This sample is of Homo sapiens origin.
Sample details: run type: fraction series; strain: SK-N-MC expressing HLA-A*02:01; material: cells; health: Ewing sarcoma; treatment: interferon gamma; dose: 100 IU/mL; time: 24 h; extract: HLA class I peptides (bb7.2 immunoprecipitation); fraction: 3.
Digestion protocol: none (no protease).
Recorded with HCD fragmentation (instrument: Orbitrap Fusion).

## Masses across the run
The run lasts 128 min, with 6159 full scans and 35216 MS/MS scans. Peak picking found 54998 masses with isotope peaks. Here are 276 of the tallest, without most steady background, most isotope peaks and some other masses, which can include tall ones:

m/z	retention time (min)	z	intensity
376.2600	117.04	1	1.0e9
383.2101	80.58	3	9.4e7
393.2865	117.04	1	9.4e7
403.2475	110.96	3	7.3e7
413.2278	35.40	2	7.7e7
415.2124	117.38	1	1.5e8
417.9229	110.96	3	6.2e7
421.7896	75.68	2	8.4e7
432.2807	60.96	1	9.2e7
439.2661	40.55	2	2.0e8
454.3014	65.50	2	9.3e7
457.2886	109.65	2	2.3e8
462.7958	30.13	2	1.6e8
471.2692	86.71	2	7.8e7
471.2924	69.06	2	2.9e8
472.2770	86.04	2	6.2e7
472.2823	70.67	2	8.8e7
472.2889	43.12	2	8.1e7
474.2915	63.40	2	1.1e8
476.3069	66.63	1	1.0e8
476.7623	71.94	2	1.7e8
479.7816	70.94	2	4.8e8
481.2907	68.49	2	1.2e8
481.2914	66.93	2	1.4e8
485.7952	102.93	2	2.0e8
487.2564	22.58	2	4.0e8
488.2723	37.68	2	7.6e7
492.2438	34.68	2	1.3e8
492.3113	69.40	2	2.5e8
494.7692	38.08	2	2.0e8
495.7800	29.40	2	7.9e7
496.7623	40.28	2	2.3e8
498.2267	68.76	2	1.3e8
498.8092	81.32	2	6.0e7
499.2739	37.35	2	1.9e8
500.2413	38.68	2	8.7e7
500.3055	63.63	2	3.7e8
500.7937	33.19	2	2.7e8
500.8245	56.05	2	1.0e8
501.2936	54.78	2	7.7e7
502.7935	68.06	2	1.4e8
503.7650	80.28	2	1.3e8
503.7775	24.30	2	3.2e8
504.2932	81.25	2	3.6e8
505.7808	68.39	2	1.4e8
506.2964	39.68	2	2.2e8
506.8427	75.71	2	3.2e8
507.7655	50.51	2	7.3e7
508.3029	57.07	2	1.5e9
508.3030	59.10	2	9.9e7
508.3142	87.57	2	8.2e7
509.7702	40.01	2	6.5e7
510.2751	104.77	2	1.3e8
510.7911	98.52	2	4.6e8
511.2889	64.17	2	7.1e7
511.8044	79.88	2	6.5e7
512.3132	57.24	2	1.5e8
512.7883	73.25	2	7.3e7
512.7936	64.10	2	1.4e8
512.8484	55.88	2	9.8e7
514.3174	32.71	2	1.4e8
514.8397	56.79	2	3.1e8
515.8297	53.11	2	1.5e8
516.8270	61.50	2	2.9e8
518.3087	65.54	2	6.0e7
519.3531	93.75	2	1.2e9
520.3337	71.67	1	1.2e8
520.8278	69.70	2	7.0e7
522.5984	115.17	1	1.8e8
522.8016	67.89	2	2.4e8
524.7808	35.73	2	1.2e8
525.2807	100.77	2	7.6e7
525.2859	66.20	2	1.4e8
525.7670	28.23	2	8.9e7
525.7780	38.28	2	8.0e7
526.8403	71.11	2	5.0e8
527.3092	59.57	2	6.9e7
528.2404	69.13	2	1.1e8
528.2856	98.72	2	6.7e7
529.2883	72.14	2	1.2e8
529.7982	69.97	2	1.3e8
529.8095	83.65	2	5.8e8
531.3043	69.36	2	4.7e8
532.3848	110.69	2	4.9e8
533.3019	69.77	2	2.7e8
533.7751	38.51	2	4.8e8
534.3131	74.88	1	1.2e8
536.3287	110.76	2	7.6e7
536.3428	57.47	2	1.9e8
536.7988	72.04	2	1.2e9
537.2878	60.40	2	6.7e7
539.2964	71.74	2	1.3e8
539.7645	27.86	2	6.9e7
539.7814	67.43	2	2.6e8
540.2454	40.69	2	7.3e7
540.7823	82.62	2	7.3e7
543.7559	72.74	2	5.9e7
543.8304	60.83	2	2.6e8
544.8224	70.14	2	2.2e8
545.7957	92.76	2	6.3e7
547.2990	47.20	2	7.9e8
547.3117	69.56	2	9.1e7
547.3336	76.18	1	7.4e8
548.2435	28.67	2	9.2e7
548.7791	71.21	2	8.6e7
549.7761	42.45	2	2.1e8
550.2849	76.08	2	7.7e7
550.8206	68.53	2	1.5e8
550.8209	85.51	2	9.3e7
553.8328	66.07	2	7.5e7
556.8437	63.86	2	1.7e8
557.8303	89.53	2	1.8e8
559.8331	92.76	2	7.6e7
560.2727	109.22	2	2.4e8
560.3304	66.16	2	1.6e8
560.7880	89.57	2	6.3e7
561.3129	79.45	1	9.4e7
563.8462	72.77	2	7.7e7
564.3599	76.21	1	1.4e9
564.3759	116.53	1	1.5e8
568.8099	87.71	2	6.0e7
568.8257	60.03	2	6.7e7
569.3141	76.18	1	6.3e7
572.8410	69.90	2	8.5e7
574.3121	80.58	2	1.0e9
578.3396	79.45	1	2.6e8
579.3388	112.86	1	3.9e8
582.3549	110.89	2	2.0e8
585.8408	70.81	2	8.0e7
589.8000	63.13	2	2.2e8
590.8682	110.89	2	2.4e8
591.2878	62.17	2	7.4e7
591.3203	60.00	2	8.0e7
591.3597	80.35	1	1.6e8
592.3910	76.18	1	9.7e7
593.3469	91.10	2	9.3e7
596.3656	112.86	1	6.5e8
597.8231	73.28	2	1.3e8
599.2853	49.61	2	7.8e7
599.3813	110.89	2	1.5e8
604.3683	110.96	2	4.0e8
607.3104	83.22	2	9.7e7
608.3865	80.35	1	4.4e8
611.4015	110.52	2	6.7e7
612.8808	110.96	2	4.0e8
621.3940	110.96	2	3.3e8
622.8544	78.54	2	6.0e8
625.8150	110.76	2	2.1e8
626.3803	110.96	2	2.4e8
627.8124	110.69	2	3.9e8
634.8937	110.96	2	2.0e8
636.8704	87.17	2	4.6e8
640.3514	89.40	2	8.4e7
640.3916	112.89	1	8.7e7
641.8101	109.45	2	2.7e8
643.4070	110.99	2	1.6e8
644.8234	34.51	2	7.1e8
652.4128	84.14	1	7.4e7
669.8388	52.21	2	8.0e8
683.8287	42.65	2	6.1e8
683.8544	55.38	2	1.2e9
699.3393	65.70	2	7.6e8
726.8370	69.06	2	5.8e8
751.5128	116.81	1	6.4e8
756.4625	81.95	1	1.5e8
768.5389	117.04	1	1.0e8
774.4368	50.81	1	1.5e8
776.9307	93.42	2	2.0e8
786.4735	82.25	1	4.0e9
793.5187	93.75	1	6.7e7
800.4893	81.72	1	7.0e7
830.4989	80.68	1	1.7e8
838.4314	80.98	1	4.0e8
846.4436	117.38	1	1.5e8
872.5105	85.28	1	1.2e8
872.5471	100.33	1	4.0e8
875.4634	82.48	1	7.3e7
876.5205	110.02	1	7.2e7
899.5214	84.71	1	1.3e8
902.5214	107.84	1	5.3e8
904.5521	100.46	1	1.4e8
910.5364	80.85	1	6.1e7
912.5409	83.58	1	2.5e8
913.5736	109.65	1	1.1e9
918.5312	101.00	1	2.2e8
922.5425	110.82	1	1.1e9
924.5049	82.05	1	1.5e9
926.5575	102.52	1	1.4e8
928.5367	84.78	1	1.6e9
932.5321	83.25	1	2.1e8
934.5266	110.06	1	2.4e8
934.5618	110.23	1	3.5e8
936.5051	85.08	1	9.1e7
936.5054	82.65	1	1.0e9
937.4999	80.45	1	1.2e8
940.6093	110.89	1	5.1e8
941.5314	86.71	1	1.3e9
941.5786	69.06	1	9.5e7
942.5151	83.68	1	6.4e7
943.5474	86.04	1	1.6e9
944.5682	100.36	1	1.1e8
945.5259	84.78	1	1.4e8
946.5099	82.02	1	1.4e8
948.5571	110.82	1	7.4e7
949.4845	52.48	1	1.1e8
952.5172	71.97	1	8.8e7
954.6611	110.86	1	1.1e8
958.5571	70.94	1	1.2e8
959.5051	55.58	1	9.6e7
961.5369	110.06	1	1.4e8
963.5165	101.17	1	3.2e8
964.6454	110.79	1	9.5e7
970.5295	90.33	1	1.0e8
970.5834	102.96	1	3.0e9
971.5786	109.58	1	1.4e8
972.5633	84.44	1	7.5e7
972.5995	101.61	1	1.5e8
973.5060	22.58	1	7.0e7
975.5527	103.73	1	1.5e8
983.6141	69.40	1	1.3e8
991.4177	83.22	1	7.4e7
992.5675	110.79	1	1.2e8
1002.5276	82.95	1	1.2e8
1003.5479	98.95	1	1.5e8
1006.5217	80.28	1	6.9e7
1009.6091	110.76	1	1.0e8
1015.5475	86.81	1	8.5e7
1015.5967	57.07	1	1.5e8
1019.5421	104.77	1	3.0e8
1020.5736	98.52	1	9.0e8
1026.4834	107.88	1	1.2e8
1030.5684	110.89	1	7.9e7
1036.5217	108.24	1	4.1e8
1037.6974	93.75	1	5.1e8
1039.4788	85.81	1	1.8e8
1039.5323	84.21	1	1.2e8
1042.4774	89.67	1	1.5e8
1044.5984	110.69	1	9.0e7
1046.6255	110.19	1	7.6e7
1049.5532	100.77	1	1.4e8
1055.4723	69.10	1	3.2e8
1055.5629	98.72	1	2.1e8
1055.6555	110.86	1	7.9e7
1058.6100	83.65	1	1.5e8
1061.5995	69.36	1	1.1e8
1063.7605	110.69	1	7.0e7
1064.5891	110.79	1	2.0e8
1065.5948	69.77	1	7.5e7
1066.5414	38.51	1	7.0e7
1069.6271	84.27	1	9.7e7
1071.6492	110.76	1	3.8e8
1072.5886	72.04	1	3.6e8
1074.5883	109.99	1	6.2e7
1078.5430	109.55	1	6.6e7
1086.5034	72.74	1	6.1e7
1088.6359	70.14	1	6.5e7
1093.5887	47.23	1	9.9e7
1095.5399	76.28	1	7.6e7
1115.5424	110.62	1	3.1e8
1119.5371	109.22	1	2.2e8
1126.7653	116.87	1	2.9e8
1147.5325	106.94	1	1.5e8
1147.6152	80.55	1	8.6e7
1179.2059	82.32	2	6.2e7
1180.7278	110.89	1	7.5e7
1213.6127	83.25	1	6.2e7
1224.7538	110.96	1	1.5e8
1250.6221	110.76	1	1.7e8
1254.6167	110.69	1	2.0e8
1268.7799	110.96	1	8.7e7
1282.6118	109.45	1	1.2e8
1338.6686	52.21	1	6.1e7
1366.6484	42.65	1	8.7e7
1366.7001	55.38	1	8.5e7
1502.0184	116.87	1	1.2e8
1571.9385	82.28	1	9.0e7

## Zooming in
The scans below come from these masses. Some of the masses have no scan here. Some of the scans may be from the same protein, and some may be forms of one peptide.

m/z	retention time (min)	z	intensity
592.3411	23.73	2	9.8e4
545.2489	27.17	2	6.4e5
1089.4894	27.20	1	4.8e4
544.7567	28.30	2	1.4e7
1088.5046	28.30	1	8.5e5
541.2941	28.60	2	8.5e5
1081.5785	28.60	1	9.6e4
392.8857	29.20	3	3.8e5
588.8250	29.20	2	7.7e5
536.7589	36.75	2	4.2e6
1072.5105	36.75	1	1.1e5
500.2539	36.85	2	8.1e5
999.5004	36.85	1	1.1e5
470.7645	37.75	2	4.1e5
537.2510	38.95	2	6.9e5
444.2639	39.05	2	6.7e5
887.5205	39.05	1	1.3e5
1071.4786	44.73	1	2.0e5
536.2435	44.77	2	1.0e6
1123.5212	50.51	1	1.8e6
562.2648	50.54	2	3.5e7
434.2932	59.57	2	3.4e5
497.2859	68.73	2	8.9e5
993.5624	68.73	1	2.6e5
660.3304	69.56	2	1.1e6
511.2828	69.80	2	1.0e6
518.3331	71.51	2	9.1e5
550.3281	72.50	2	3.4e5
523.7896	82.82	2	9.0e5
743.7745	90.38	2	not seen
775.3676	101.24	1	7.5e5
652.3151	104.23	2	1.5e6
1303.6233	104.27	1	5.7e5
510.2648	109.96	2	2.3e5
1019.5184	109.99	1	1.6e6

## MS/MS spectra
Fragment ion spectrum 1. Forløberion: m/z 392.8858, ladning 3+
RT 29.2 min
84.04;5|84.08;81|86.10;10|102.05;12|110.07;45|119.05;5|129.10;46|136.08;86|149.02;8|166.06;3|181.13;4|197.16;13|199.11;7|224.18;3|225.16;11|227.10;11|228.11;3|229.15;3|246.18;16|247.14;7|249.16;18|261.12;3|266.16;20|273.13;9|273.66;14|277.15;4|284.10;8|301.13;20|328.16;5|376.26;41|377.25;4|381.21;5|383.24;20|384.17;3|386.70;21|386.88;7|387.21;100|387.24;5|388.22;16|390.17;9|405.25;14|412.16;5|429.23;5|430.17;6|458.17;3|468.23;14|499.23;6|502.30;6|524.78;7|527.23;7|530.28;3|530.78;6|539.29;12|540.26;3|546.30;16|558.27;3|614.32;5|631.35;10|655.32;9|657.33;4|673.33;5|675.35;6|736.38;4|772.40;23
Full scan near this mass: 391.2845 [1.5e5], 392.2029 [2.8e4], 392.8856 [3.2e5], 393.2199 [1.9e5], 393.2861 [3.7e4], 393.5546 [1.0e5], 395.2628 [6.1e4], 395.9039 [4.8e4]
Peak labels:
- y2+, 246.18
- y3+, 383.24
- y4+, 546.30
- y4++, 273.66
- y5+, 675.35
- y6+, 772.40
- y6++, 386.70
- y7++, 468.23
- y8++, 524.78
- b3+, 405.25
- b4+, 502.30
- b5+, 631.35
- b8++, 530.28
- y2-NH3+, 229.15
- y5-H2O+, 657.33
- b2-H2O+, 224.18
- b2-NH3+, 225.16
- b3-H2O+, 387.24
- b3-NH3+, 388.22
- b5-NH3+, 614.32
- a3+, 377.25
- precursor-H2O+++, 386.88
- precursor-NH3+++, 387.21
- int(PE-CO), 199.11
- int(PE), 227.10
- int(LY-CO), 249.16
- int(YP), 261.12
- int(HK), 266.16
- int(YH-CO), 273.13
- int(LY), 277.15
- int(YH), 301.13
- int(YPE), 390.17
- int(EYH-H2O), 412.16
- int(YHK), 429.23
- int(EYH), 430.17
- int(PEYH), 527.23
- int(EYHK), 558.27
- int(PEYHK), 655.32
- immonium E-H2O, 84.04
- immonium K-NH3, 84.08
- immonium L/I, 86.10
- immonium E, 102.05
- immonium H, 110.07
- immonium Y, 136.08
Best hit: KLYPEYHKV
Posterior probability: 99%

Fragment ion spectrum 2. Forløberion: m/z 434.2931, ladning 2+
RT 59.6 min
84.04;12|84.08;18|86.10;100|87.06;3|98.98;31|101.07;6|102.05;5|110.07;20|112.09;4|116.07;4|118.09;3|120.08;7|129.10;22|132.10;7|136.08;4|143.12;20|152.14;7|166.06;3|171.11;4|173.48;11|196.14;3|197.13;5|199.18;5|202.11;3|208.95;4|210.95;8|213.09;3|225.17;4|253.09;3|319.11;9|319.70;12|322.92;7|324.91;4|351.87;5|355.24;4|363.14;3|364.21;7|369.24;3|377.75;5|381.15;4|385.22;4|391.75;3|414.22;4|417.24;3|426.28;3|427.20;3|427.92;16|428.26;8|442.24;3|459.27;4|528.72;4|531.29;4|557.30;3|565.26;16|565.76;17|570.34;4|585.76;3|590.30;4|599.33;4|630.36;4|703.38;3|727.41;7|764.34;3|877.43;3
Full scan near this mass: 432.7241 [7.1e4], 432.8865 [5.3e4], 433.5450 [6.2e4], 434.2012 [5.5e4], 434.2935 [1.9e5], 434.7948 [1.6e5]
Peak labels: no ion series assigned
Best hit: unassigned

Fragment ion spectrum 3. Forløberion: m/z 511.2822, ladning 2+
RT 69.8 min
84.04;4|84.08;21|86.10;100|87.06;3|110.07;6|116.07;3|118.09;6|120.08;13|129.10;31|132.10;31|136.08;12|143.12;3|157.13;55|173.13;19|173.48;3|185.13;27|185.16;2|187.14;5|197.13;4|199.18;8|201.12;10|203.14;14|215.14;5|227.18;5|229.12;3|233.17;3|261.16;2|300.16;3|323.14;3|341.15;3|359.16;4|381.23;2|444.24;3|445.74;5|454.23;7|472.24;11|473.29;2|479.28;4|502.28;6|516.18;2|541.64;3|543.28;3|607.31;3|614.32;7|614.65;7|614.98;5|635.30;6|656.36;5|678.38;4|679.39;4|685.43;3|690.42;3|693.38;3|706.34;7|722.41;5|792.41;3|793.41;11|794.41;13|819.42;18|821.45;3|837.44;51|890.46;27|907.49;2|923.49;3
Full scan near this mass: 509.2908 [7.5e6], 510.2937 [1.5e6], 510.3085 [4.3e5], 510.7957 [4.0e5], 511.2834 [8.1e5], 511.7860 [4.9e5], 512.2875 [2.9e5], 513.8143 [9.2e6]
Peak labels:
- y1+, 132.10
- y2+, 203.14
- y6+, 722.41
- b2+, 229.12
- b3+, 300.16
- b5+, 543.28
- b6+, 656.36
- b7+, 819.42
- b8+, 890.46
- b8++, 445.74
- y2-H2O+, 185.13
- a2+, 201.12
- precursor-H2O++, 502.28
- immonium K-NH3, 84.08
- immonium L/I, 86.10
- immonium Y, 136.08
Best hit: DIADKLYAL
Posterior probability: 99%

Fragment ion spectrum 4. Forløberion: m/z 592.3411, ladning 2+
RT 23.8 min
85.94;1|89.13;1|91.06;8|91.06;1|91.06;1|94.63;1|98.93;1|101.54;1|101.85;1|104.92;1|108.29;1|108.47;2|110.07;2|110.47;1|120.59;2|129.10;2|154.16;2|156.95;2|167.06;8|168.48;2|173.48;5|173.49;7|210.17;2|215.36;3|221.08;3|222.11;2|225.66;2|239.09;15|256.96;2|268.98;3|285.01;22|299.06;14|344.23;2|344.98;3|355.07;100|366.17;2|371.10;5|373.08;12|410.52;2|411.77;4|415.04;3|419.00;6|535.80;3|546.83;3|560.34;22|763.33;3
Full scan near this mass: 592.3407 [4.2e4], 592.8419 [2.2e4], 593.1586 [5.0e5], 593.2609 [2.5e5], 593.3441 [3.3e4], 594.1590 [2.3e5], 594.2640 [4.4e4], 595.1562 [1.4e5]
Peak labels: no ion series assigned
Best hit: not identified

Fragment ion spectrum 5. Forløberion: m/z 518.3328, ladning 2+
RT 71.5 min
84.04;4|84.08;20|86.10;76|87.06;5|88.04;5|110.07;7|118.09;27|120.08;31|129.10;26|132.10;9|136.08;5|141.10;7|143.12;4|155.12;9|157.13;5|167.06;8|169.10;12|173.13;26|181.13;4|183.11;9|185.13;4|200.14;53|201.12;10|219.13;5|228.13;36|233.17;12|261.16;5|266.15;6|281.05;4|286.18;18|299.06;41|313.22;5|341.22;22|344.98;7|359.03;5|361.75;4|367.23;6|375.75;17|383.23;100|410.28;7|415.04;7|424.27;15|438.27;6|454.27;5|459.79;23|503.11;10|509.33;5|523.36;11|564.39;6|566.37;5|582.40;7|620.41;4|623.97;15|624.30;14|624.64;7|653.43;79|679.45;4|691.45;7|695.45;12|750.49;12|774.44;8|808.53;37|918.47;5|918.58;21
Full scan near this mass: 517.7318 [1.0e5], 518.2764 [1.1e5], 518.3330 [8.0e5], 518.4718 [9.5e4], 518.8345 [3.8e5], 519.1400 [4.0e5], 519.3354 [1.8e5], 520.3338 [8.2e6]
Peak labels:
- y1+, 118.09
- y3+, 286.18
- y4+, 383.23
- y5+, 454.27
- y7+, 695.45
- y8+, 808.53
- b2+, 228.13
- b3+, 341.22
- b5+, 582.40
- b6+, 653.43
- b7+, 750.49
- b7++, 375.75
- b8++, 424.27
- b9+, 918.58
- b9++, 459.79
- b5-H2O+, 564.39
- b7-NH3++, 367.23
- a1+, 87.06
- a2+, 200.14
- a3+, 313.22
- precursor-H2O++, 509.33
- int(AP-CO), 141.10
- int(IA-CO), 157.13
- int(AP), 169.10
- int(IA), 185.13
- int(APP), 266.15
- int(KIAP), 410.28
- immonium K-NH3, 84.08
- immonium L/I, 86.10
Best hit: NLLKIAPPAV
Posterior probability: 99%

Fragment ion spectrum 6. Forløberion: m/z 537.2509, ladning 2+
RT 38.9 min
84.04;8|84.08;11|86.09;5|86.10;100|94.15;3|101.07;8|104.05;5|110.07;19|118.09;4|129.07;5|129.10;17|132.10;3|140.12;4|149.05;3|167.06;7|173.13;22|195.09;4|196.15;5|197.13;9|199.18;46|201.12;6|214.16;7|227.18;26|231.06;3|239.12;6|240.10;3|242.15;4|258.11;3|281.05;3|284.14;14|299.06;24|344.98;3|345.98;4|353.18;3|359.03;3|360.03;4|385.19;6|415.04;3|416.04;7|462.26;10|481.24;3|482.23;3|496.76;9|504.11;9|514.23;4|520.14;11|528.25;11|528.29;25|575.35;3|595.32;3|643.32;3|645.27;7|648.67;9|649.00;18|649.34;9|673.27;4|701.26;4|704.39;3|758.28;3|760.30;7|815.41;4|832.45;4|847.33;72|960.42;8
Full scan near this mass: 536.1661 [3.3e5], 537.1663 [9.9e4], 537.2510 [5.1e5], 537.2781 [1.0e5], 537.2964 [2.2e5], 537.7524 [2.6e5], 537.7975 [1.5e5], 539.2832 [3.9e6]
Peak labels:
- y3+, 284.14
- y4+, 385.19
- y5+, 514.23
- y6+, 645.27
- y7+, 760.30
- y8+, 847.33
- y9+, 960.42
- b2+, 227.18
- y2-H2O+, 129.07
- a2+, 199.18
- precursor-H2O++, 528.25
- int(LS-CO), 173.13
- int(HG), 195.09
- int(LS), 201.12
- int(TH), 239.12
- immonium E-H2O, 84.04
- immonium L/I, 86.10
- immonium M, 104.05
- immonium H, 110.07
Best hit: ILSDMETHGA
Posterior probability: 99%
Probably mixed in: QIQEIKESV/2 at m/z 537.30, with y1+ 118.09, b2+ 242.15, y4+ 462.26, y5+ 575.35, y6+ 704.39, y7+ 832.45

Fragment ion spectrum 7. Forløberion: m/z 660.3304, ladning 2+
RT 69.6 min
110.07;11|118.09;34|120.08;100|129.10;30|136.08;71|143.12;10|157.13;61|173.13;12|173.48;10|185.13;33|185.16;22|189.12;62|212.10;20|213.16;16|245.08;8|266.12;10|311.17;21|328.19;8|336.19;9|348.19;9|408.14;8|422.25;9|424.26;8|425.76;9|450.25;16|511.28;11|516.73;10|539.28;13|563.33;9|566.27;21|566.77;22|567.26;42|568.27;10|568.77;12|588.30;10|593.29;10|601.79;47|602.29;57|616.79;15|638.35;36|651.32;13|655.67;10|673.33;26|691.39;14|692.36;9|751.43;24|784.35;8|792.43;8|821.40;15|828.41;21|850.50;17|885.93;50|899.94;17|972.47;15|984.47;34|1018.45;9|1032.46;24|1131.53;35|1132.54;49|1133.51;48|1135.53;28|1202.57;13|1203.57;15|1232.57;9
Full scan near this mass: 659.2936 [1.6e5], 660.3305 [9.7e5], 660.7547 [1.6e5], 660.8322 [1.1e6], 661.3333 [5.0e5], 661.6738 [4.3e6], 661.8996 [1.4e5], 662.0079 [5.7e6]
Peak labels:
- y1+, 118.09
- y2+, 189.12
- y3+, 336.19
- y8+, 972.47
- y9+, 1135.53
- y9++, 568.27
- b2+, 185.13
- b3+, 348.19
- b6+, 692.36
- b7+, 821.40
- b8+, 984.47
- b9+, 1131.53
- b9++, 566.27
- b10+, 1202.57
- b10++, 601.79
- a2+, 157.13
- precursor-H2O++, 651.32
- int(DE), 245.08
- int(DEY), 408.14
- immonium F, 120.08
- immonium Y, 136.08
- b9++ isotope, 566.77
- y9++ isotope, 568.77
- b10++ isotope, 602.29
- b10+ isotope, 1203.57
Best hit: ALYTKDEYFAV
Posterior probability: 99%

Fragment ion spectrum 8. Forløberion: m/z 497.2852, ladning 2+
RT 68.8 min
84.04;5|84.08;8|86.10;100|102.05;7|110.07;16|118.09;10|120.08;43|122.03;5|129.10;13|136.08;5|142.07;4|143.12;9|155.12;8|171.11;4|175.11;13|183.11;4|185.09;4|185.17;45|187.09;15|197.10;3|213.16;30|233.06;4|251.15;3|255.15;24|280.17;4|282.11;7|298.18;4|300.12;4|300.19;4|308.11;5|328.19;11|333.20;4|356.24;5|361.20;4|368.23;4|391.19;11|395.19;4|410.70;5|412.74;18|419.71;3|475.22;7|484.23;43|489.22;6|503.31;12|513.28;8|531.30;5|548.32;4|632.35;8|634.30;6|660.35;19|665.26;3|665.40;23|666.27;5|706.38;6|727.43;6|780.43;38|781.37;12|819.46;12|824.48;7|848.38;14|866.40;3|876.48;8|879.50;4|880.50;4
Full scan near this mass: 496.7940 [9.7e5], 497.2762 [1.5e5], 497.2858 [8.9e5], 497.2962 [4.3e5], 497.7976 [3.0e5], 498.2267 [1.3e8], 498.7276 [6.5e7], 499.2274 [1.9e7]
Peak labels:
- y1+, 118.09
- y2+, 175.11
- b6+, 706.38
- b7+, 819.46
- b8+, 876.48
- b5-H2O++, 280.17
- immonium E-H2O, 84.04
- immonium K-NH3, 84.08
- immonium L/I, 86.10
- immonium E, 102.05
- immonium F, 120.08
Best hit: KLFTSELGV
Posterior probability: 85%
Other possibilities: another sequence or form 15%
Probably mixed in: IVDPSLIHV/2 at m/z 496.79, with b2+ 213.16, y2+ 255.15, b3+ 328.19, y3+ 368.23, y6+ 665.40, y7+ 780.43, y8+ 879.50

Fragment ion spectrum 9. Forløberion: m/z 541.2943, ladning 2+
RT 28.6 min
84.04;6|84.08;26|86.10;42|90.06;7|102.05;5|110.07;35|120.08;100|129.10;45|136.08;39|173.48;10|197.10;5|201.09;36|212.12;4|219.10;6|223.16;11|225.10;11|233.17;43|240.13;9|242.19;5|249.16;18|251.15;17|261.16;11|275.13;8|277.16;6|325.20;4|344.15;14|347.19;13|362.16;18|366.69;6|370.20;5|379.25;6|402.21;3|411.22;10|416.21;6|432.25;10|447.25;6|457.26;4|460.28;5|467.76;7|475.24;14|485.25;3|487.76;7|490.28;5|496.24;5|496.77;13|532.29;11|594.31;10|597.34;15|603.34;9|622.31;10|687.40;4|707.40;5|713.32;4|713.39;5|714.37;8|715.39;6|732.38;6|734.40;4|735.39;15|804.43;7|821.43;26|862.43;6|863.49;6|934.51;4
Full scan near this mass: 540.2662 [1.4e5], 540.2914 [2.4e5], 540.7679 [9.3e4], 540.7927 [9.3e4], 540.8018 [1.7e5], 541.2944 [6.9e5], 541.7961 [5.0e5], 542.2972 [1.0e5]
Peak labels:
- y1+, 90.06
- y2+, 219.10
- y3+, 347.19
- y4+, 460.28
- y5+, 597.34
- y6+, 734.40
- y7+, 821.43
- y7++, 411.22
- y8+, 934.51
- y8++, 467.76
- b2+, 261.16
- b4+, 485.25
- b5+, 622.31
- b6+, 735.39
- b7+, 863.49
- b7++, 432.25
- b8++, 496.77
- y2-H2O+, 201.09
- y7-H2O++, 402.21
- b8-H2O++, 487.76
- a2+, 233.17
- a4+, 457.26
- a5+, 594.31
- a6+, 707.40
- precursor-H2O++, 532.29
- int(SH-CO), 197.10
- int(HL-CO), 223.16
- int(SH), 225.10
- int(LK), 242.19
- int(HL), 251.15
- int(HH), 275.13
- int(SHH-H2O), 344.15
- int(SHH), 362.16
- int(HLK), 379.25
- int(LSHH), 475.24
- immonium E-H2O, 84.04
- immonium K-NH3, 84.08
- immonium L/I, 86.10
- immonium E, 102.05
- immonium H, 110.07
- immonium F, 120.08
Best hit: FLSHHLKEA
Posterior probability: 99%

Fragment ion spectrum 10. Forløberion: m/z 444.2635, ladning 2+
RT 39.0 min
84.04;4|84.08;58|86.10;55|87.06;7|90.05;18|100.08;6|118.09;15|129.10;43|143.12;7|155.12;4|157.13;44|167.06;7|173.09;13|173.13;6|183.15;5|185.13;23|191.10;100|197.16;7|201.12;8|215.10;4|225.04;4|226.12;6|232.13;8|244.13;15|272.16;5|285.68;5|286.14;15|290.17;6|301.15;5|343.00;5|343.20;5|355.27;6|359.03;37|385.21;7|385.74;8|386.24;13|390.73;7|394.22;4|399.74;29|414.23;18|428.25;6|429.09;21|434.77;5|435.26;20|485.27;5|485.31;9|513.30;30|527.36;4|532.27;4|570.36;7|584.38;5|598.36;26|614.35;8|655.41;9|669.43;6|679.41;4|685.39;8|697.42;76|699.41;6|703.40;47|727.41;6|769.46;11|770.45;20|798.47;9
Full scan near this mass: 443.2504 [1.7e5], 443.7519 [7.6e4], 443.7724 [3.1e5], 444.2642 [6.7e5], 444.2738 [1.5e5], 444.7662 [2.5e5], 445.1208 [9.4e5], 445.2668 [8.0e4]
Peak labels:
- y1+, 90.05
- y2+, 191.10
- y3+, 290.17
- y7+, 703.40
- b2+, 185.13
- b4+, 428.25
- b5+, 485.27
- b6+, 598.36
- b7+, 697.42
- b8+, 798.47
- b8++, 399.74
- y2-H2O+, 173.09
- y3-H2O+, 272.16
- y7-H2O+, 685.39
- y7-H2O++, 343.20
- b7-H2O+, 679.41
- b8-H2O++, 390.73
- a2+, 157.13
- a6+, 570.36
- a7+, 669.43
- precursor-H2O++, 435.26
- int(VT-CO), 173.13
- int(VT), 201.12
- int(KD), 244.13
- int(DGI), 286.14
- int(KDG), 301.15
- int(DGIV), 385.21
- int(IKDG), 414.23
- immonium K-NH3, 84.08
- immonium L/I, 86.10
Best hit: AIKDGIVTA
Posterior probability: 99%
Probably mixed in: KILATGANV/2 at m/z 443.77, with y1+ 118.09, y2+ 232.13, b3+ 355.27, b5+ 527.36, y6+ 532.27, b6+ 584.38, b7+ 655.41, b8+ 769.46

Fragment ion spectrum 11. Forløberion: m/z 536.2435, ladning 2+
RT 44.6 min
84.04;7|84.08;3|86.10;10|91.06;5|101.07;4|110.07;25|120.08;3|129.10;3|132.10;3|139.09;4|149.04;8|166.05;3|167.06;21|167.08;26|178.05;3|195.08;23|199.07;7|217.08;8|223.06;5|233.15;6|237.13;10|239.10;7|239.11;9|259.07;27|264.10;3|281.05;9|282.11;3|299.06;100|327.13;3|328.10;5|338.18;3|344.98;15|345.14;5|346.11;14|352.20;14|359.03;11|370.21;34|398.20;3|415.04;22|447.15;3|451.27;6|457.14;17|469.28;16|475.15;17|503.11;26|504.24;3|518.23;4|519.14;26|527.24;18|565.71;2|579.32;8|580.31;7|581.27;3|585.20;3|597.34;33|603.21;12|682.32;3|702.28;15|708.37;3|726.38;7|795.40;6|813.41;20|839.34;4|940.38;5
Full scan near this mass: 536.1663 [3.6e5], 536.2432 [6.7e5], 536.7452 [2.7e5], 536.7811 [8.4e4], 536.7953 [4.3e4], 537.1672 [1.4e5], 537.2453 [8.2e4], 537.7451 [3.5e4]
Peak labels:
- y1+, 132.10
- y2+, 233.15
- y3+, 370.21
- y4+, 469.28
- y5+, 597.34
- y6+, 726.38
- y7+, 813.41
- b2+, 259.07
- b3+, 346.11
- b4+, 475.15
- b5+, 603.21
- b6+, 702.28
- b7+, 839.34
- b8+, 940.38
- y3-H2O+, 352.20
- y4-H2O+, 451.27
- y5-H2O+, 579.32
- y5-NH3+, 580.31
- y6-H2O+, 708.37
- y7-H2O+, 795.40
- y7-H2O++, 398.20
- b2-CH4SO+, 195.08
- b3-CH4SO+, 282.11
- b3-H2O+, 328.10
- b4-H2O+, 457.14
- b5-H2O+, 585.20
- a1+, 84.04
- a4+, 447.15
- precursor-CH4SO++, 504.24
- precursor-H2O++, 527.24
- int(SE-H2O), 199.07
- int(SE), 217.08
- int(VH), 237.13
- int(HT), 239.11
- int(SEQ-H2O), 327.13
- int(VHT), 338.18
- int(SEQ), 345.14
- immonium L/I, 86.10
- immonium Q, 101.07
- immonium H, 110.07
Best hit: [Gln->pyro-Glu]-QM[Oxidation]SEQVHTL
Posterior probability: 99%

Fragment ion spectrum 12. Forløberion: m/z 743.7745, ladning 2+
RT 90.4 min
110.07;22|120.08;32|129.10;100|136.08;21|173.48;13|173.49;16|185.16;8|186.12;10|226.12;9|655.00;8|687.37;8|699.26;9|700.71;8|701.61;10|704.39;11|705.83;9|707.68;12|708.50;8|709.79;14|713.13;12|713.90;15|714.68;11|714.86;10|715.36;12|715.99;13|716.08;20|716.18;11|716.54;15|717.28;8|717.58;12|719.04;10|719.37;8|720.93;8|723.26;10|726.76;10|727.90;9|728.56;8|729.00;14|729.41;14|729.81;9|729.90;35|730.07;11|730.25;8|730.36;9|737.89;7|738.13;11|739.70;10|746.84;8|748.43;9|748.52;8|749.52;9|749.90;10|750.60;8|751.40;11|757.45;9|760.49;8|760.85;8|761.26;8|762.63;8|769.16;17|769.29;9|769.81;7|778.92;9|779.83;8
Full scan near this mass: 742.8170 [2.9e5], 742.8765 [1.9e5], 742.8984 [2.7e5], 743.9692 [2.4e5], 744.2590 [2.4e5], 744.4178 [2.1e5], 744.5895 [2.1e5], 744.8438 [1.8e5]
Peak labels: no ion series assigned
Best hit: not identified

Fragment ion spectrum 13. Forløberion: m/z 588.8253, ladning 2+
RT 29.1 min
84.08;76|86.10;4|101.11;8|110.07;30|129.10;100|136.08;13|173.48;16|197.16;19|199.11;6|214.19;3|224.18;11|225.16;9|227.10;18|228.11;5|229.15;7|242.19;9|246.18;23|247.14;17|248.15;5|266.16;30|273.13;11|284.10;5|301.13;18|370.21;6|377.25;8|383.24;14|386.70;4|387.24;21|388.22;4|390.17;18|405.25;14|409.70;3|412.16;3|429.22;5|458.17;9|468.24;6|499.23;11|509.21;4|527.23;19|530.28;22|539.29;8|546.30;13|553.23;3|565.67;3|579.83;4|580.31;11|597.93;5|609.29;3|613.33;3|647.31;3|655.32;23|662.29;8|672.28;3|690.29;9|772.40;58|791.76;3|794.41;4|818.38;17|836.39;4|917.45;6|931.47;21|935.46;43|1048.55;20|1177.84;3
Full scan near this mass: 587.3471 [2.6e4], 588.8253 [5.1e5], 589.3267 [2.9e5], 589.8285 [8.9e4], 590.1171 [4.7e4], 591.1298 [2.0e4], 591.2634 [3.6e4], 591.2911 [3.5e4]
The same neutral mass as scan 1, in a different charge state and at about the same time. Recurring here: that scan's b3+, b8++, y2+, y3+, y4+, y6+, y6++ and y7++.
Peak labels:
- y2+, 246.18
- y3+, 383.24
- y4+, 546.30
- y6+, 772.40
- y6++, 386.70
- y7+, 935.46
- y7++, 468.24
- y8+, 1048.55
- b2+, 242.19
- b3+, 405.25
- b6+, 794.41
- b7+, 931.47
- b8++, 530.28
- y2-NH3+, 229.15
- y7-H2O+, 917.45
- b2-H2O+, 224.18
- b2-NH3+, 225.16
- b3-H2O+, 387.24
- b3-NH3+, 388.22
- b5-H2O+, 613.33
- a1+, 101.11
- a2+, 214.19
- a3+, 377.25
- precursor-NH3++, 580.31
- int(PE-CO), 199.11
- int(PE), 227.10
- int(HK), 266.16
- int(YH-CO), 273.13
- int(YH), 301.13
- int(YPE), 390.17
- int(YHK), 429.22
- int(PEYH), 527.23
- int(YPEY), 553.23
- int(PEYHK), 655.32
- immonium K-NH3, 84.08
- immonium L/I, 86.10
- immonium H, 110.07
- immonium Y, 136.08
Best hit: KLYPEYHKV
Posterior probability: 99%

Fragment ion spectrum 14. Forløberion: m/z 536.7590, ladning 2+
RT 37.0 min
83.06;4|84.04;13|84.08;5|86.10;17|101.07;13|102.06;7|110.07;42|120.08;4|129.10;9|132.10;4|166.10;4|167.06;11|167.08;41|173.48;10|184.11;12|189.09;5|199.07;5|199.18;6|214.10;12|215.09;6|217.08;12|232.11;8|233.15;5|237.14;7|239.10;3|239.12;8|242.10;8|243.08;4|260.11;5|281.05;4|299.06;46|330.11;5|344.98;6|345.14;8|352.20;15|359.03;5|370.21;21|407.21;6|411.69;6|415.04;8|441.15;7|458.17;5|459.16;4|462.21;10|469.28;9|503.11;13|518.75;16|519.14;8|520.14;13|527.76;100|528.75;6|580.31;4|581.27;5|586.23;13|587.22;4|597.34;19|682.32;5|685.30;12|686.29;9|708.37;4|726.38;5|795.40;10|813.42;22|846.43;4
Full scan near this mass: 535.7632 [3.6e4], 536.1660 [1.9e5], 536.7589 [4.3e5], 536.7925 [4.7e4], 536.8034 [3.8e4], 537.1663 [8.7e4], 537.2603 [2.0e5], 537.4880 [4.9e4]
Compared with scan 11, the neutral mass is about 1.03 Da heavier. Recurring here: scan 11's y1+, y2+, y3+, y4+, y5+, y6+ and y7+. Moved by the same mass: scan 11's b2+ to 260.11.
Peak labels:
- y1+, 132.10
- y2+, 233.15
- y3+, 370.21
- y4+, 469.28
- y5+, 597.34
- y6+, 726.38
- y7+, 813.42
- y7++, 407.21
- b2+, 260.11
- y3-H2O+, 352.20
- y5-NH3+, 580.31
- y6-H2O+, 708.37
- y7-H2O+, 795.40
- b2-H2O+, 242.10
- b2-NH3+, 243.08
- b3-NH3+, 330.11
- b4-H2O+, 458.17
- b4-NH3+, 459.16
- b5-H2O+, 586.23
- b5-NH3+, 587.22
- b6-H2O+, 685.30
- b6-NH3+, 686.29
- b7-H2O++, 411.69
- b8-H2O++, 462.21
- a1+, 101.07
- a2+, 232.11
- precursor-H2O++, 527.76
- int(SE-CO), 189.09
- int(SE-H2O), 199.07
- int(SE), 217.08
- int(VH), 237.14
- int(HT), 239.12
- int(SEQ), 345.14
- immonium E-H2O, 84.04
- immonium L/I, 86.10
- immonium E, 102.06
- immonium H, 110.07
Best hit: QMSEQVHTL
Posterior probability: 99%

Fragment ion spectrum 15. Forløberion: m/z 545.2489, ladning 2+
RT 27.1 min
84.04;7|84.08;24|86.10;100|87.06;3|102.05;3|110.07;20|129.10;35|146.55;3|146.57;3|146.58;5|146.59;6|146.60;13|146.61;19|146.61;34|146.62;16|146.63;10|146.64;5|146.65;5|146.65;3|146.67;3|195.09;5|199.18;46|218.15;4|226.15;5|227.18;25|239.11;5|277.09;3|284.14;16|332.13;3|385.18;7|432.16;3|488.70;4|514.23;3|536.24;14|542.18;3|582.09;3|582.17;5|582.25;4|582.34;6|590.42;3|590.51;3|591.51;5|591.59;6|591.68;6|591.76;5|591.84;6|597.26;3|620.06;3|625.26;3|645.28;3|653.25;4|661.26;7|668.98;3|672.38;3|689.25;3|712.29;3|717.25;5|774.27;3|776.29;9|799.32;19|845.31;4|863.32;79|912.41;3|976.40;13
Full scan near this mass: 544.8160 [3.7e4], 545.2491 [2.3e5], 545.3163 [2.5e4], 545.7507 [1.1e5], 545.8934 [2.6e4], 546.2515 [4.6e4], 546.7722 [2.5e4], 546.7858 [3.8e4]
Against scan 6, the neutral mass is about 16.00 Da heavier. Shared peaks include scan 6's b2+, y3+, y4+ and y5+. Shifted by that mass: scan 6's y6+ to 661.26, y7+ to 776.29, y8+ to 863.32, y9+ to 976.40.
Peak labels:
- y3+, 284.14
- y4+, 385.18
- y5+, 514.23
- y6+, 661.26
- y7+, 776.29
- y8+, 863.32
- y8++, 432.16
- y9+, 976.40
- y9++, 488.70
- b2+, 227.18
- y6-CH4SO+, 597.26
- y7-CH4SO+, 712.29
- y8-CH4SO+, 799.32
- y8-H2O+, 845.31
- y9-CH4SO+, 912.41
- a2+, 199.18
- precursor-H2O++, 536.24
- int(HG), 195.09
- int(TH), 239.11
- int(M[Oxidation]E), 277.09
- immonium E-H2O, 84.04
- immonium L/I, 86.10
- immonium E, 102.05
- immonium H, 110.07
Best hit: ILSDM[Oxidation]ETHGA
Posterior probability: 99%

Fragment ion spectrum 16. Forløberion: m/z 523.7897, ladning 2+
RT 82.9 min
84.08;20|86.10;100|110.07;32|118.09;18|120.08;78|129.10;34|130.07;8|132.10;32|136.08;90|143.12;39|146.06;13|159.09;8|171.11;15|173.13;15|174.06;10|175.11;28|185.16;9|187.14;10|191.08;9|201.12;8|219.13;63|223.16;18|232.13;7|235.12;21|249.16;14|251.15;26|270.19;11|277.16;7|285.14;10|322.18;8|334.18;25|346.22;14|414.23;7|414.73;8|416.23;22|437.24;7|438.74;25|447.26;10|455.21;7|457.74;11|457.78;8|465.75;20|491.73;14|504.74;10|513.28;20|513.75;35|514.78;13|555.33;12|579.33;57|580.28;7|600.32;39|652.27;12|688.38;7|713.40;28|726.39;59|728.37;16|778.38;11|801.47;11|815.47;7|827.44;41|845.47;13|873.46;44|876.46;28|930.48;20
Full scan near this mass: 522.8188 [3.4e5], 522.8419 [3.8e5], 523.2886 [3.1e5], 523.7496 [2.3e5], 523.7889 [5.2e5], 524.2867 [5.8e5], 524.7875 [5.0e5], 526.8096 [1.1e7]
Peak labels:
- y1+, 132.10
- y3+, 416.23
- y4+, 513.28
- y5+, 600.32
- y6+, 713.40
- y7+, 876.46
- y7++, 438.74
- b2+, 171.11
- b3+, 334.18
- b4+, 447.26
- a2+, 143.12
- precursor-H2O++, 514.78
- int(LS-CO), 173.13
- int(LS), 201.12
- int(PH), 235.12
- int(LY-CO), 249.16
- int(LY), 277.16
- int(HF), 285.14
- immonium L/I, 86.10
- immonium H, 110.07
- immonium F, 120.08
- immonium Y, 136.08
Best hit: GLYLSPHFL
Posterior probability: 99%
Probably mixed in: RLPPDFFGV/2 at m/z 524.29, with y1+ 118.09, y2+ 175.11, b2+ 270.19, y3+ 322.18, b5+ 579.33, b6+ 726.39, y7+ 778.38, b7+ 873.46, b8+ 930.48

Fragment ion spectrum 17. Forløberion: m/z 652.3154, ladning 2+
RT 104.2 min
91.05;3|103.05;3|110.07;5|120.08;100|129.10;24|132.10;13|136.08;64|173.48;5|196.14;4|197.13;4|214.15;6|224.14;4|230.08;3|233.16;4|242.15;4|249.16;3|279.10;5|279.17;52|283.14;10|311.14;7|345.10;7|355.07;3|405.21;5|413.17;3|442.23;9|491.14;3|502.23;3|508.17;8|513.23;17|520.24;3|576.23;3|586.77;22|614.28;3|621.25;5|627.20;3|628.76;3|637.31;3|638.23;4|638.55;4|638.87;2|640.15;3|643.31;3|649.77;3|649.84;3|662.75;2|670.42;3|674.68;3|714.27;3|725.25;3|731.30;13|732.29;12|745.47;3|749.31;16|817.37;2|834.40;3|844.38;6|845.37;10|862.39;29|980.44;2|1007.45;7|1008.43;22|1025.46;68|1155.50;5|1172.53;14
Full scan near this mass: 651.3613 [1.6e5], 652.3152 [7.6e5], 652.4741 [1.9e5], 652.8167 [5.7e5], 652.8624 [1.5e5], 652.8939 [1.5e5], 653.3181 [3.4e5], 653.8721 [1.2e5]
Peak labels:
- y1+, 132.10
- y2+, 279.17
- y3+, 442.23
- b2+, 242.15
- b3+, 405.21
- b4+, 520.24
- b6+, 749.31
- b7+, 862.39
- b8+, 1025.46
- b9+, 1172.53
- b2-H2O+, 224.14
- b4-H2O+, 502.23
- b6-H2O+, 731.30
- b6-NH3+, 732.29
- b7-H2O+, 844.38
- b7-NH3+, 845.37
- b8-H2O+, 1007.45
- b8-NH3+, 1008.43
- b9-NH3+, 1155.50
- a2+, 214.15
- a7+, 834.40
- precursor-H2O++, 643.31
- int(DN), 230.08
- int(YD), 279.10
- int(YF-CO), 283.14
- int(YF), 311.14
- int(DND), 345.10
- int(YDND), 508.17
- immonium F, 120.08
- immonium Y, 136.08
Best hit: QLYDNDIYFI
Posterior probability: 99%

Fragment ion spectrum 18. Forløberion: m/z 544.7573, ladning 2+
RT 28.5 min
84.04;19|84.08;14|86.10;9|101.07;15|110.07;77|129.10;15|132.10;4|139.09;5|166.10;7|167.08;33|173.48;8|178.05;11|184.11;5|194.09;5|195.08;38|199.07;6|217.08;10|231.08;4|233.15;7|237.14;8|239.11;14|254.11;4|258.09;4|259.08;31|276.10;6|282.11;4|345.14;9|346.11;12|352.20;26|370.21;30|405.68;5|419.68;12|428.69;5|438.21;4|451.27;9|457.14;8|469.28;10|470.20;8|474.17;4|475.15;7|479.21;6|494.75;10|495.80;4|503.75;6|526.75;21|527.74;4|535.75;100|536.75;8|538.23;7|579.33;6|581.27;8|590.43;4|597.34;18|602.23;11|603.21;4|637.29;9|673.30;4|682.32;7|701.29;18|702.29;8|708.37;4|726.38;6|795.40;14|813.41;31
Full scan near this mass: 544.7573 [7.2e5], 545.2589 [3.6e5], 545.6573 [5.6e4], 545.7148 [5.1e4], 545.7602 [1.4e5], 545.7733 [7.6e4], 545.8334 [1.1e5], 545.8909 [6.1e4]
Relative to scan 14, the neutral mass is about 16.00 Da heavier. The peaks in common include that scan's y1+, y2+, y3+, y4+, y5+, y6+ and y7+. Moved by the same mass: that scan's b2+ to 276.10.
Peak labels:
- y1+, 132.10
- y2+, 233.15
- y3+, 370.21
- y4+, 469.28
- y5+, 597.34
- y6+, 726.38
- y7+, 813.41
- b2+, 276.10
- b7++, 428.69
- b8++, 479.21
- y3-H2O+, 352.20
- y4-H2O+, 451.27
- y5-H2O+, 579.33
- y6-H2O+, 708.37
- y7-H2O+, 795.40
- b2-H2O+, 258.09
- b2-NH3+, 259.08
- b3-NH3+, 346.11
- b4-H2O+, 474.17
- b4-NH3+, 475.15
- b5-H2O+, 602.23
- b5-NH3+, 603.21
- b6-H2O+, 701.29
- b7-H2O++, 419.68
- b8-H2O++, 470.20
- a1+, 101.07
- precursor-H2O++, 535.75
- int(SE-H2O), 199.07
- int(SE), 217.08
- int(VH), 237.14
- int(HT), 239.11
- int(SEQ), 345.14
- immonium E-H2O, 84.04
- immonium L/I, 86.10
- immonium H, 110.07
Best hit: QM[Oxidation]SEQVHTL
Posterior probability: 99%

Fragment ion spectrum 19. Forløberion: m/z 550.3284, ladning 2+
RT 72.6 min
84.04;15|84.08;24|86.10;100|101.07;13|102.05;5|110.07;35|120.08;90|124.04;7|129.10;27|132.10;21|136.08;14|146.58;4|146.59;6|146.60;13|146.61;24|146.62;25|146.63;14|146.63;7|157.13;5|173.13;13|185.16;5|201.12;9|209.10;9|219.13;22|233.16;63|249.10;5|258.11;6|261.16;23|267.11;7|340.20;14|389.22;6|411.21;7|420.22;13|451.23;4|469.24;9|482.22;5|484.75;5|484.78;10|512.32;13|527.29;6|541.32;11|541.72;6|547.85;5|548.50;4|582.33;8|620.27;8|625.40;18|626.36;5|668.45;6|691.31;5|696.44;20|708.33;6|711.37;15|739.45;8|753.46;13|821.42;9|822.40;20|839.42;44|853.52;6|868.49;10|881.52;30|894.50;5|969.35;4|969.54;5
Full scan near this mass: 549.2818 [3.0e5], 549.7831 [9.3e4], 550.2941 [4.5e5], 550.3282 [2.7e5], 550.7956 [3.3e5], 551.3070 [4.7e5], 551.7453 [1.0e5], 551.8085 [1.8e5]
Peak labels:
- y1+, 132.10
- y2+, 219.13
- b4+, 512.32
- b5+, 625.40
- b6+, 696.44
- b7+, 753.46
- b8+, 881.52
- b9++, 484.78
- y2-H2O+, 201.12
- a6+, 668.45
- a8+, 853.52
- precursor-H2O++, 541.32
- immonium E-H2O, 84.04
- immonium L/I, 86.10
- immonium Q, 101.07
- immonium E, 102.05
Best hit: RLLELAGQSL
Posterior probability: 99%
Probably mixed in: FIQEIEHAL/2 at m/z 550.29, with b2+ 261.16, y3+ 340.20, b3+ 389.22, y4+ 469.24, y5+ 582.33, y6+ 711.37, y7+ 839.42

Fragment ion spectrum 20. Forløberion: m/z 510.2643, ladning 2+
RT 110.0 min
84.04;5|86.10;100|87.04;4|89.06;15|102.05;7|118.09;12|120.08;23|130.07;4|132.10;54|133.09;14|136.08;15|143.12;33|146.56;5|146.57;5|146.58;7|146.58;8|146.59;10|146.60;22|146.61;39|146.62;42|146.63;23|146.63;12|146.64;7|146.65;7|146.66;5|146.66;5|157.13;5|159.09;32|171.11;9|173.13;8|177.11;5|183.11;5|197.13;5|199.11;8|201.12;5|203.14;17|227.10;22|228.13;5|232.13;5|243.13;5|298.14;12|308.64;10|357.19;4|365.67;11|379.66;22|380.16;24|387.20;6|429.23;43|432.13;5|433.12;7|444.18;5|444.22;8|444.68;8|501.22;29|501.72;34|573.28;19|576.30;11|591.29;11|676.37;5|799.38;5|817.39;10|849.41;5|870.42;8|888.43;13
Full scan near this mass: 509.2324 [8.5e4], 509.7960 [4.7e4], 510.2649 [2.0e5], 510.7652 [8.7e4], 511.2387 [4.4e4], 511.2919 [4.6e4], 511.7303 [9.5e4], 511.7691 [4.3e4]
Peak labels:
- y1+, 132.10
- y2+, 203.14
- y4+, 429.23
- y5+, 576.30
- y7+, 849.41
- b2+, 171.11
- b3+, 357.19
- b4+, 444.22
- b5+, 591.29
- b7+, 817.39
- b8+, 888.43
- b5-H2O+, 573.28
- b7-H2O+, 799.38
- b8-H2O+, 870.42
- a2+, 143.12
- int(PE-CO), 199.11
- int(PE), 227.10
- int(PEA), 298.14
- int(LWS), 387.20
- immonium E-H2O, 84.04
- immonium L/I, 86.10
- immonium E, 102.05
- immonium F, 120.08
- immonium W, 159.09
Best hit: GLWSFPEAL
Posterior probability: 99%

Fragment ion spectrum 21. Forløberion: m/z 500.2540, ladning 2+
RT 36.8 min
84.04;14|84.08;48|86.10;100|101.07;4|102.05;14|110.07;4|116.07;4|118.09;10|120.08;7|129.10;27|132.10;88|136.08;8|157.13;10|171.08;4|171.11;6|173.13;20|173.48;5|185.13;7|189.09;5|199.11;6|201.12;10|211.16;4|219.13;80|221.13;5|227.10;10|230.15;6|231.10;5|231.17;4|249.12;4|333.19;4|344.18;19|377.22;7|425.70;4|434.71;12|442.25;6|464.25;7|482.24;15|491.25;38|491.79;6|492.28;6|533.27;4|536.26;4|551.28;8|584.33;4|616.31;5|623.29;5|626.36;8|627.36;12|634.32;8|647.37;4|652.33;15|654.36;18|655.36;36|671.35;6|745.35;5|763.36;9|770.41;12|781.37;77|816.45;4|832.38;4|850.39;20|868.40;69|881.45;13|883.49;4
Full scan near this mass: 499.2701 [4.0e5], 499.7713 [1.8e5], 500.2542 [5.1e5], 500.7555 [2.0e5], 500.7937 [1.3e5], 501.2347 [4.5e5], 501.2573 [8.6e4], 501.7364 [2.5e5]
Peak labels:
- y1+, 132.10
- y2+, 219.13
- y5+, 536.26
- y6+, 623.29
- b2+, 230.15
- b3+, 377.22
- b4+, 464.25
- b5+, 551.28
- b6+, 652.33
- b7+, 781.37
- b8+, 868.40
- b8++, 434.71
- y2-H2O+, 201.12
- b5-H2O+, 533.27
- b6-H2O+, 634.32
- b7-H2O+, 763.36
- b8-H2O+, 850.39
- b8-H2O++, 425.70
- precursor-H2O++, 491.25
- int(ST-H2O), 171.08
- int(ST), 189.09
- int(TF-CO), 221.13
- int(TE), 231.10
- int(TF), 249.12
- immonium E-H2O, 84.04
- immonium K-NH3, 84.08
- immonium L/I, 86.10
- immonium E, 102.05
- immonium F, 120.08
Best hit: KTFSSTESL
Posterior probability: 99%

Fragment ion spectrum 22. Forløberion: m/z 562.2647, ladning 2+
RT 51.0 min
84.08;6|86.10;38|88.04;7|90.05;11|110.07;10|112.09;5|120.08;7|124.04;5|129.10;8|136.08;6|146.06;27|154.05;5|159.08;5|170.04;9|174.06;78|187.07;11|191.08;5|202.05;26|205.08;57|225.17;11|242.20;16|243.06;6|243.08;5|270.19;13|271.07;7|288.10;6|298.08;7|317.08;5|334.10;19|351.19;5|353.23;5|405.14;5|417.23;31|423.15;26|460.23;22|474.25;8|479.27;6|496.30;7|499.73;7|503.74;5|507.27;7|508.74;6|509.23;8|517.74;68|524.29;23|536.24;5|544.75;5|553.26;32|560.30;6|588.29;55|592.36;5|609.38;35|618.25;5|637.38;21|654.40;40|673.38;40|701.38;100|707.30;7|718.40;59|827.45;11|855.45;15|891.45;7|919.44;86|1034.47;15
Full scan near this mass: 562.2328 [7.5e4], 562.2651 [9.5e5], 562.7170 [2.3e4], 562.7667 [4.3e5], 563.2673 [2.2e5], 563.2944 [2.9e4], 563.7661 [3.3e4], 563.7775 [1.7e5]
Peak labels:
- y1+, 90.05
- y2+, 205.08
- y4+, 423.15
- y5+, 536.24
- b2+, 159.08
- b5+, 588.29
- b6+, 701.38
- b6++, 351.19
- b8+, 919.44
- b8++, 460.23
- b9+, 1034.47
- b9++, 517.74
- y2-H2O+, 187.07
- y4-H2O+, 405.14
- b9-H2O++, 508.74
- b9-NH3++, 509.23
- a5+, 560.30
- a6+, 673.38
- a8+, 891.45
- precursor-H2O++, 553.26
- immonium L/I, 86.10
- immonium D, 88.04
- immonium R-NH3, 112.09
Best hit: ASRSWLSMDA
Posterior probability: 85%
Other possibilities: another sequence or form 15%

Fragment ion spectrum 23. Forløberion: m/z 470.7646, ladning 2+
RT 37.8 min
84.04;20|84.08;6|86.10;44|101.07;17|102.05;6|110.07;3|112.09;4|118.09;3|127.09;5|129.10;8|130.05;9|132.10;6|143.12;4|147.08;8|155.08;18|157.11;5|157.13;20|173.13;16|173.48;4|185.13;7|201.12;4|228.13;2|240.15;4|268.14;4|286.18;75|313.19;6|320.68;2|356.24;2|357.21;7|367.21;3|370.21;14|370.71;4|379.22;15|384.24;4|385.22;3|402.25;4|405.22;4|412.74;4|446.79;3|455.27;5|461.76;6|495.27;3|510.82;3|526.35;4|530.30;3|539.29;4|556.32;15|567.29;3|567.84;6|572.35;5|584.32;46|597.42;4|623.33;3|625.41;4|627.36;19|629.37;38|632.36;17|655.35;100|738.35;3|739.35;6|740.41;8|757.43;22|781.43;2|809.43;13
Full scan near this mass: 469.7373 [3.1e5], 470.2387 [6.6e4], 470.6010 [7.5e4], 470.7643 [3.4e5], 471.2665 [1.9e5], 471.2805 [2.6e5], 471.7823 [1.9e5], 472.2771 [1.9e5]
Peak labels:
- y1+, 132.10
- y3+, 286.18
- y4+, 357.21
- b3+, 384.24
- b4+, 455.27
- b5+, 584.32
- b6+, 655.35
- b8+, 809.43
- b8++, 405.22
- b2-NH3+, 268.14
- b3-NH3+, 367.21
- b5-NH3+, 567.29
- a3+, 356.24
- a5+, 556.32
- a6+, 627.36
- a8+, 781.43
- precursor-H2O++, 461.76
- int(PG-CO), 127.09
- int(PG), 155.08
- int(QV), 228.13
- immonium E-H2O, 84.04
- immonium L/I, 86.10
- immonium Q, 101.07
- immonium E, 102.05
- immonium R-NH3, 112.09
Best hit: RQVAEAPGL
Posterior probability: 99%
Probably mixed in: ALQGGLRQV/2 at m/z 471.28, with y1+ 118.09, b2+ 185.13, b3+ 313.19, y3+ 402.25, y5+ 572.35, y6+ 629.37, y7+ 757.43

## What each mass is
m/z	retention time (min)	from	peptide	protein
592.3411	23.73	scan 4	unassigned	-
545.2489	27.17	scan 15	ILSDM[Oxidation]ETHGA	PAPPA
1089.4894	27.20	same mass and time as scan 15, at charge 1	ILSDM[Oxidation]ETHGA	PAPPA
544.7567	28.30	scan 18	QM[Oxidation]SEQVHTL	GOLGA2
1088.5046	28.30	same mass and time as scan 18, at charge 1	QM[Oxidation]SEQVHTL	GOLGA2
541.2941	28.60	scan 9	FLSHHLKEA	IRS2
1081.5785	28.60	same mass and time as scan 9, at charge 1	FLSHHLKEA	IRS2
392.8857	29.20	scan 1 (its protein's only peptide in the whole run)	KLYPEYHKV	OSGIN2 (rests on one peptide)
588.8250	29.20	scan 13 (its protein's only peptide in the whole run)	KLYPEYHKV	OSGIN2 (rests on one peptide)
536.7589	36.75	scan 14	QMSEQVHTL	GOLGA2
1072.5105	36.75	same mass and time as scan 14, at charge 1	QMSEQVHTL	GOLGA2
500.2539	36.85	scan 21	KTFSSTESL	GOLGA2
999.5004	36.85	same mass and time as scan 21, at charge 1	KTFSSTESL	GOLGA2
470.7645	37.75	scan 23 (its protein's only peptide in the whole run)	RQVAEAPGL	NUDT22 (rests on one peptide)
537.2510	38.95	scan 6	ILSDMETHGA	PAPPA
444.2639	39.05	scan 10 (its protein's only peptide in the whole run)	AIKDGIVTA	TENM1 (rests on one peptide)
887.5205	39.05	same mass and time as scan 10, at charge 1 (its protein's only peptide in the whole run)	AIKDGIVTA	TENM1 (rests on one peptide)
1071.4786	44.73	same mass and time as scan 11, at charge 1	[Gln->pyro-Glu]-QM[Oxidation]SEQVHTL	GOLGA2
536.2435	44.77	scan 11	[Gln->pyro-Glu]-QM[Oxidation]SEQVHTL	GOLGA2
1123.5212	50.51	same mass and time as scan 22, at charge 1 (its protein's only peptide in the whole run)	ASRSWLSMDA	RNF39 (rests on one peptide)
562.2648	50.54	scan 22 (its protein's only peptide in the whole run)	ASRSWLSMDA	RNF39 (rests on one peptide)
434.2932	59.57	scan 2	unassigned	-
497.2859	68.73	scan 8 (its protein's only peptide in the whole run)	KLFTSELGV	TRIO (rests on one peptide)
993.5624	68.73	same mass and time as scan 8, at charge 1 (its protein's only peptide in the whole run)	KLFTSELGV	TRIO (rests on one peptide)
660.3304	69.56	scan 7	ALYTKDEYFAV	IRS2
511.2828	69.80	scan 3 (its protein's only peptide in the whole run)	DIADKLYAL	POPDC3 (rests on one peptide)
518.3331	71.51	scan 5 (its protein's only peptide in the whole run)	NLLKIAPPAV	SMPD1 (rests on one peptide)
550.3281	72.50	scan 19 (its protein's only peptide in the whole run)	RLLELAGQSL	PRAMEF13 (or a close relative) (rests on one peptide)
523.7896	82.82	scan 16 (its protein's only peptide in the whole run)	GLYLSPHFL	ENG (rests on one peptide)
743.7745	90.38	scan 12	unassigned	-
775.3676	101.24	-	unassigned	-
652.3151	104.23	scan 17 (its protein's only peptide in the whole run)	QLYDNDIYFI	RSBN1L (rests on one peptide)
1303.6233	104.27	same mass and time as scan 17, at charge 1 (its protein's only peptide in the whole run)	QLYDNDIYFI	RSBN1L (rests on one peptide)
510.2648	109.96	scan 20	GLWSFPEAL	PAPPA
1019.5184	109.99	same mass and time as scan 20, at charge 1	GLWSFPEAL	PAPPA

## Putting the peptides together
- Scans 6, 15 and 20: 2 peptides of Pappalysin-1 (PAPPA, Q13219). These scans cover residues 268-277 and 1333-1341 of its 1627 residues.
- Scans 7 and 9: 2 peptides of Insulin receptor substrate 2 (IRS2, Q9Y4H2). These scans cover residues 114-124 and 1325-1333 of its 1338 residues.
- Scans 11, 14, 18 and 21: 2 peptides of Golgin subfamily A member 2 (GOLGA2, Q08379). These scans cover residues 119-127 and 413-421 of its 1002 residues.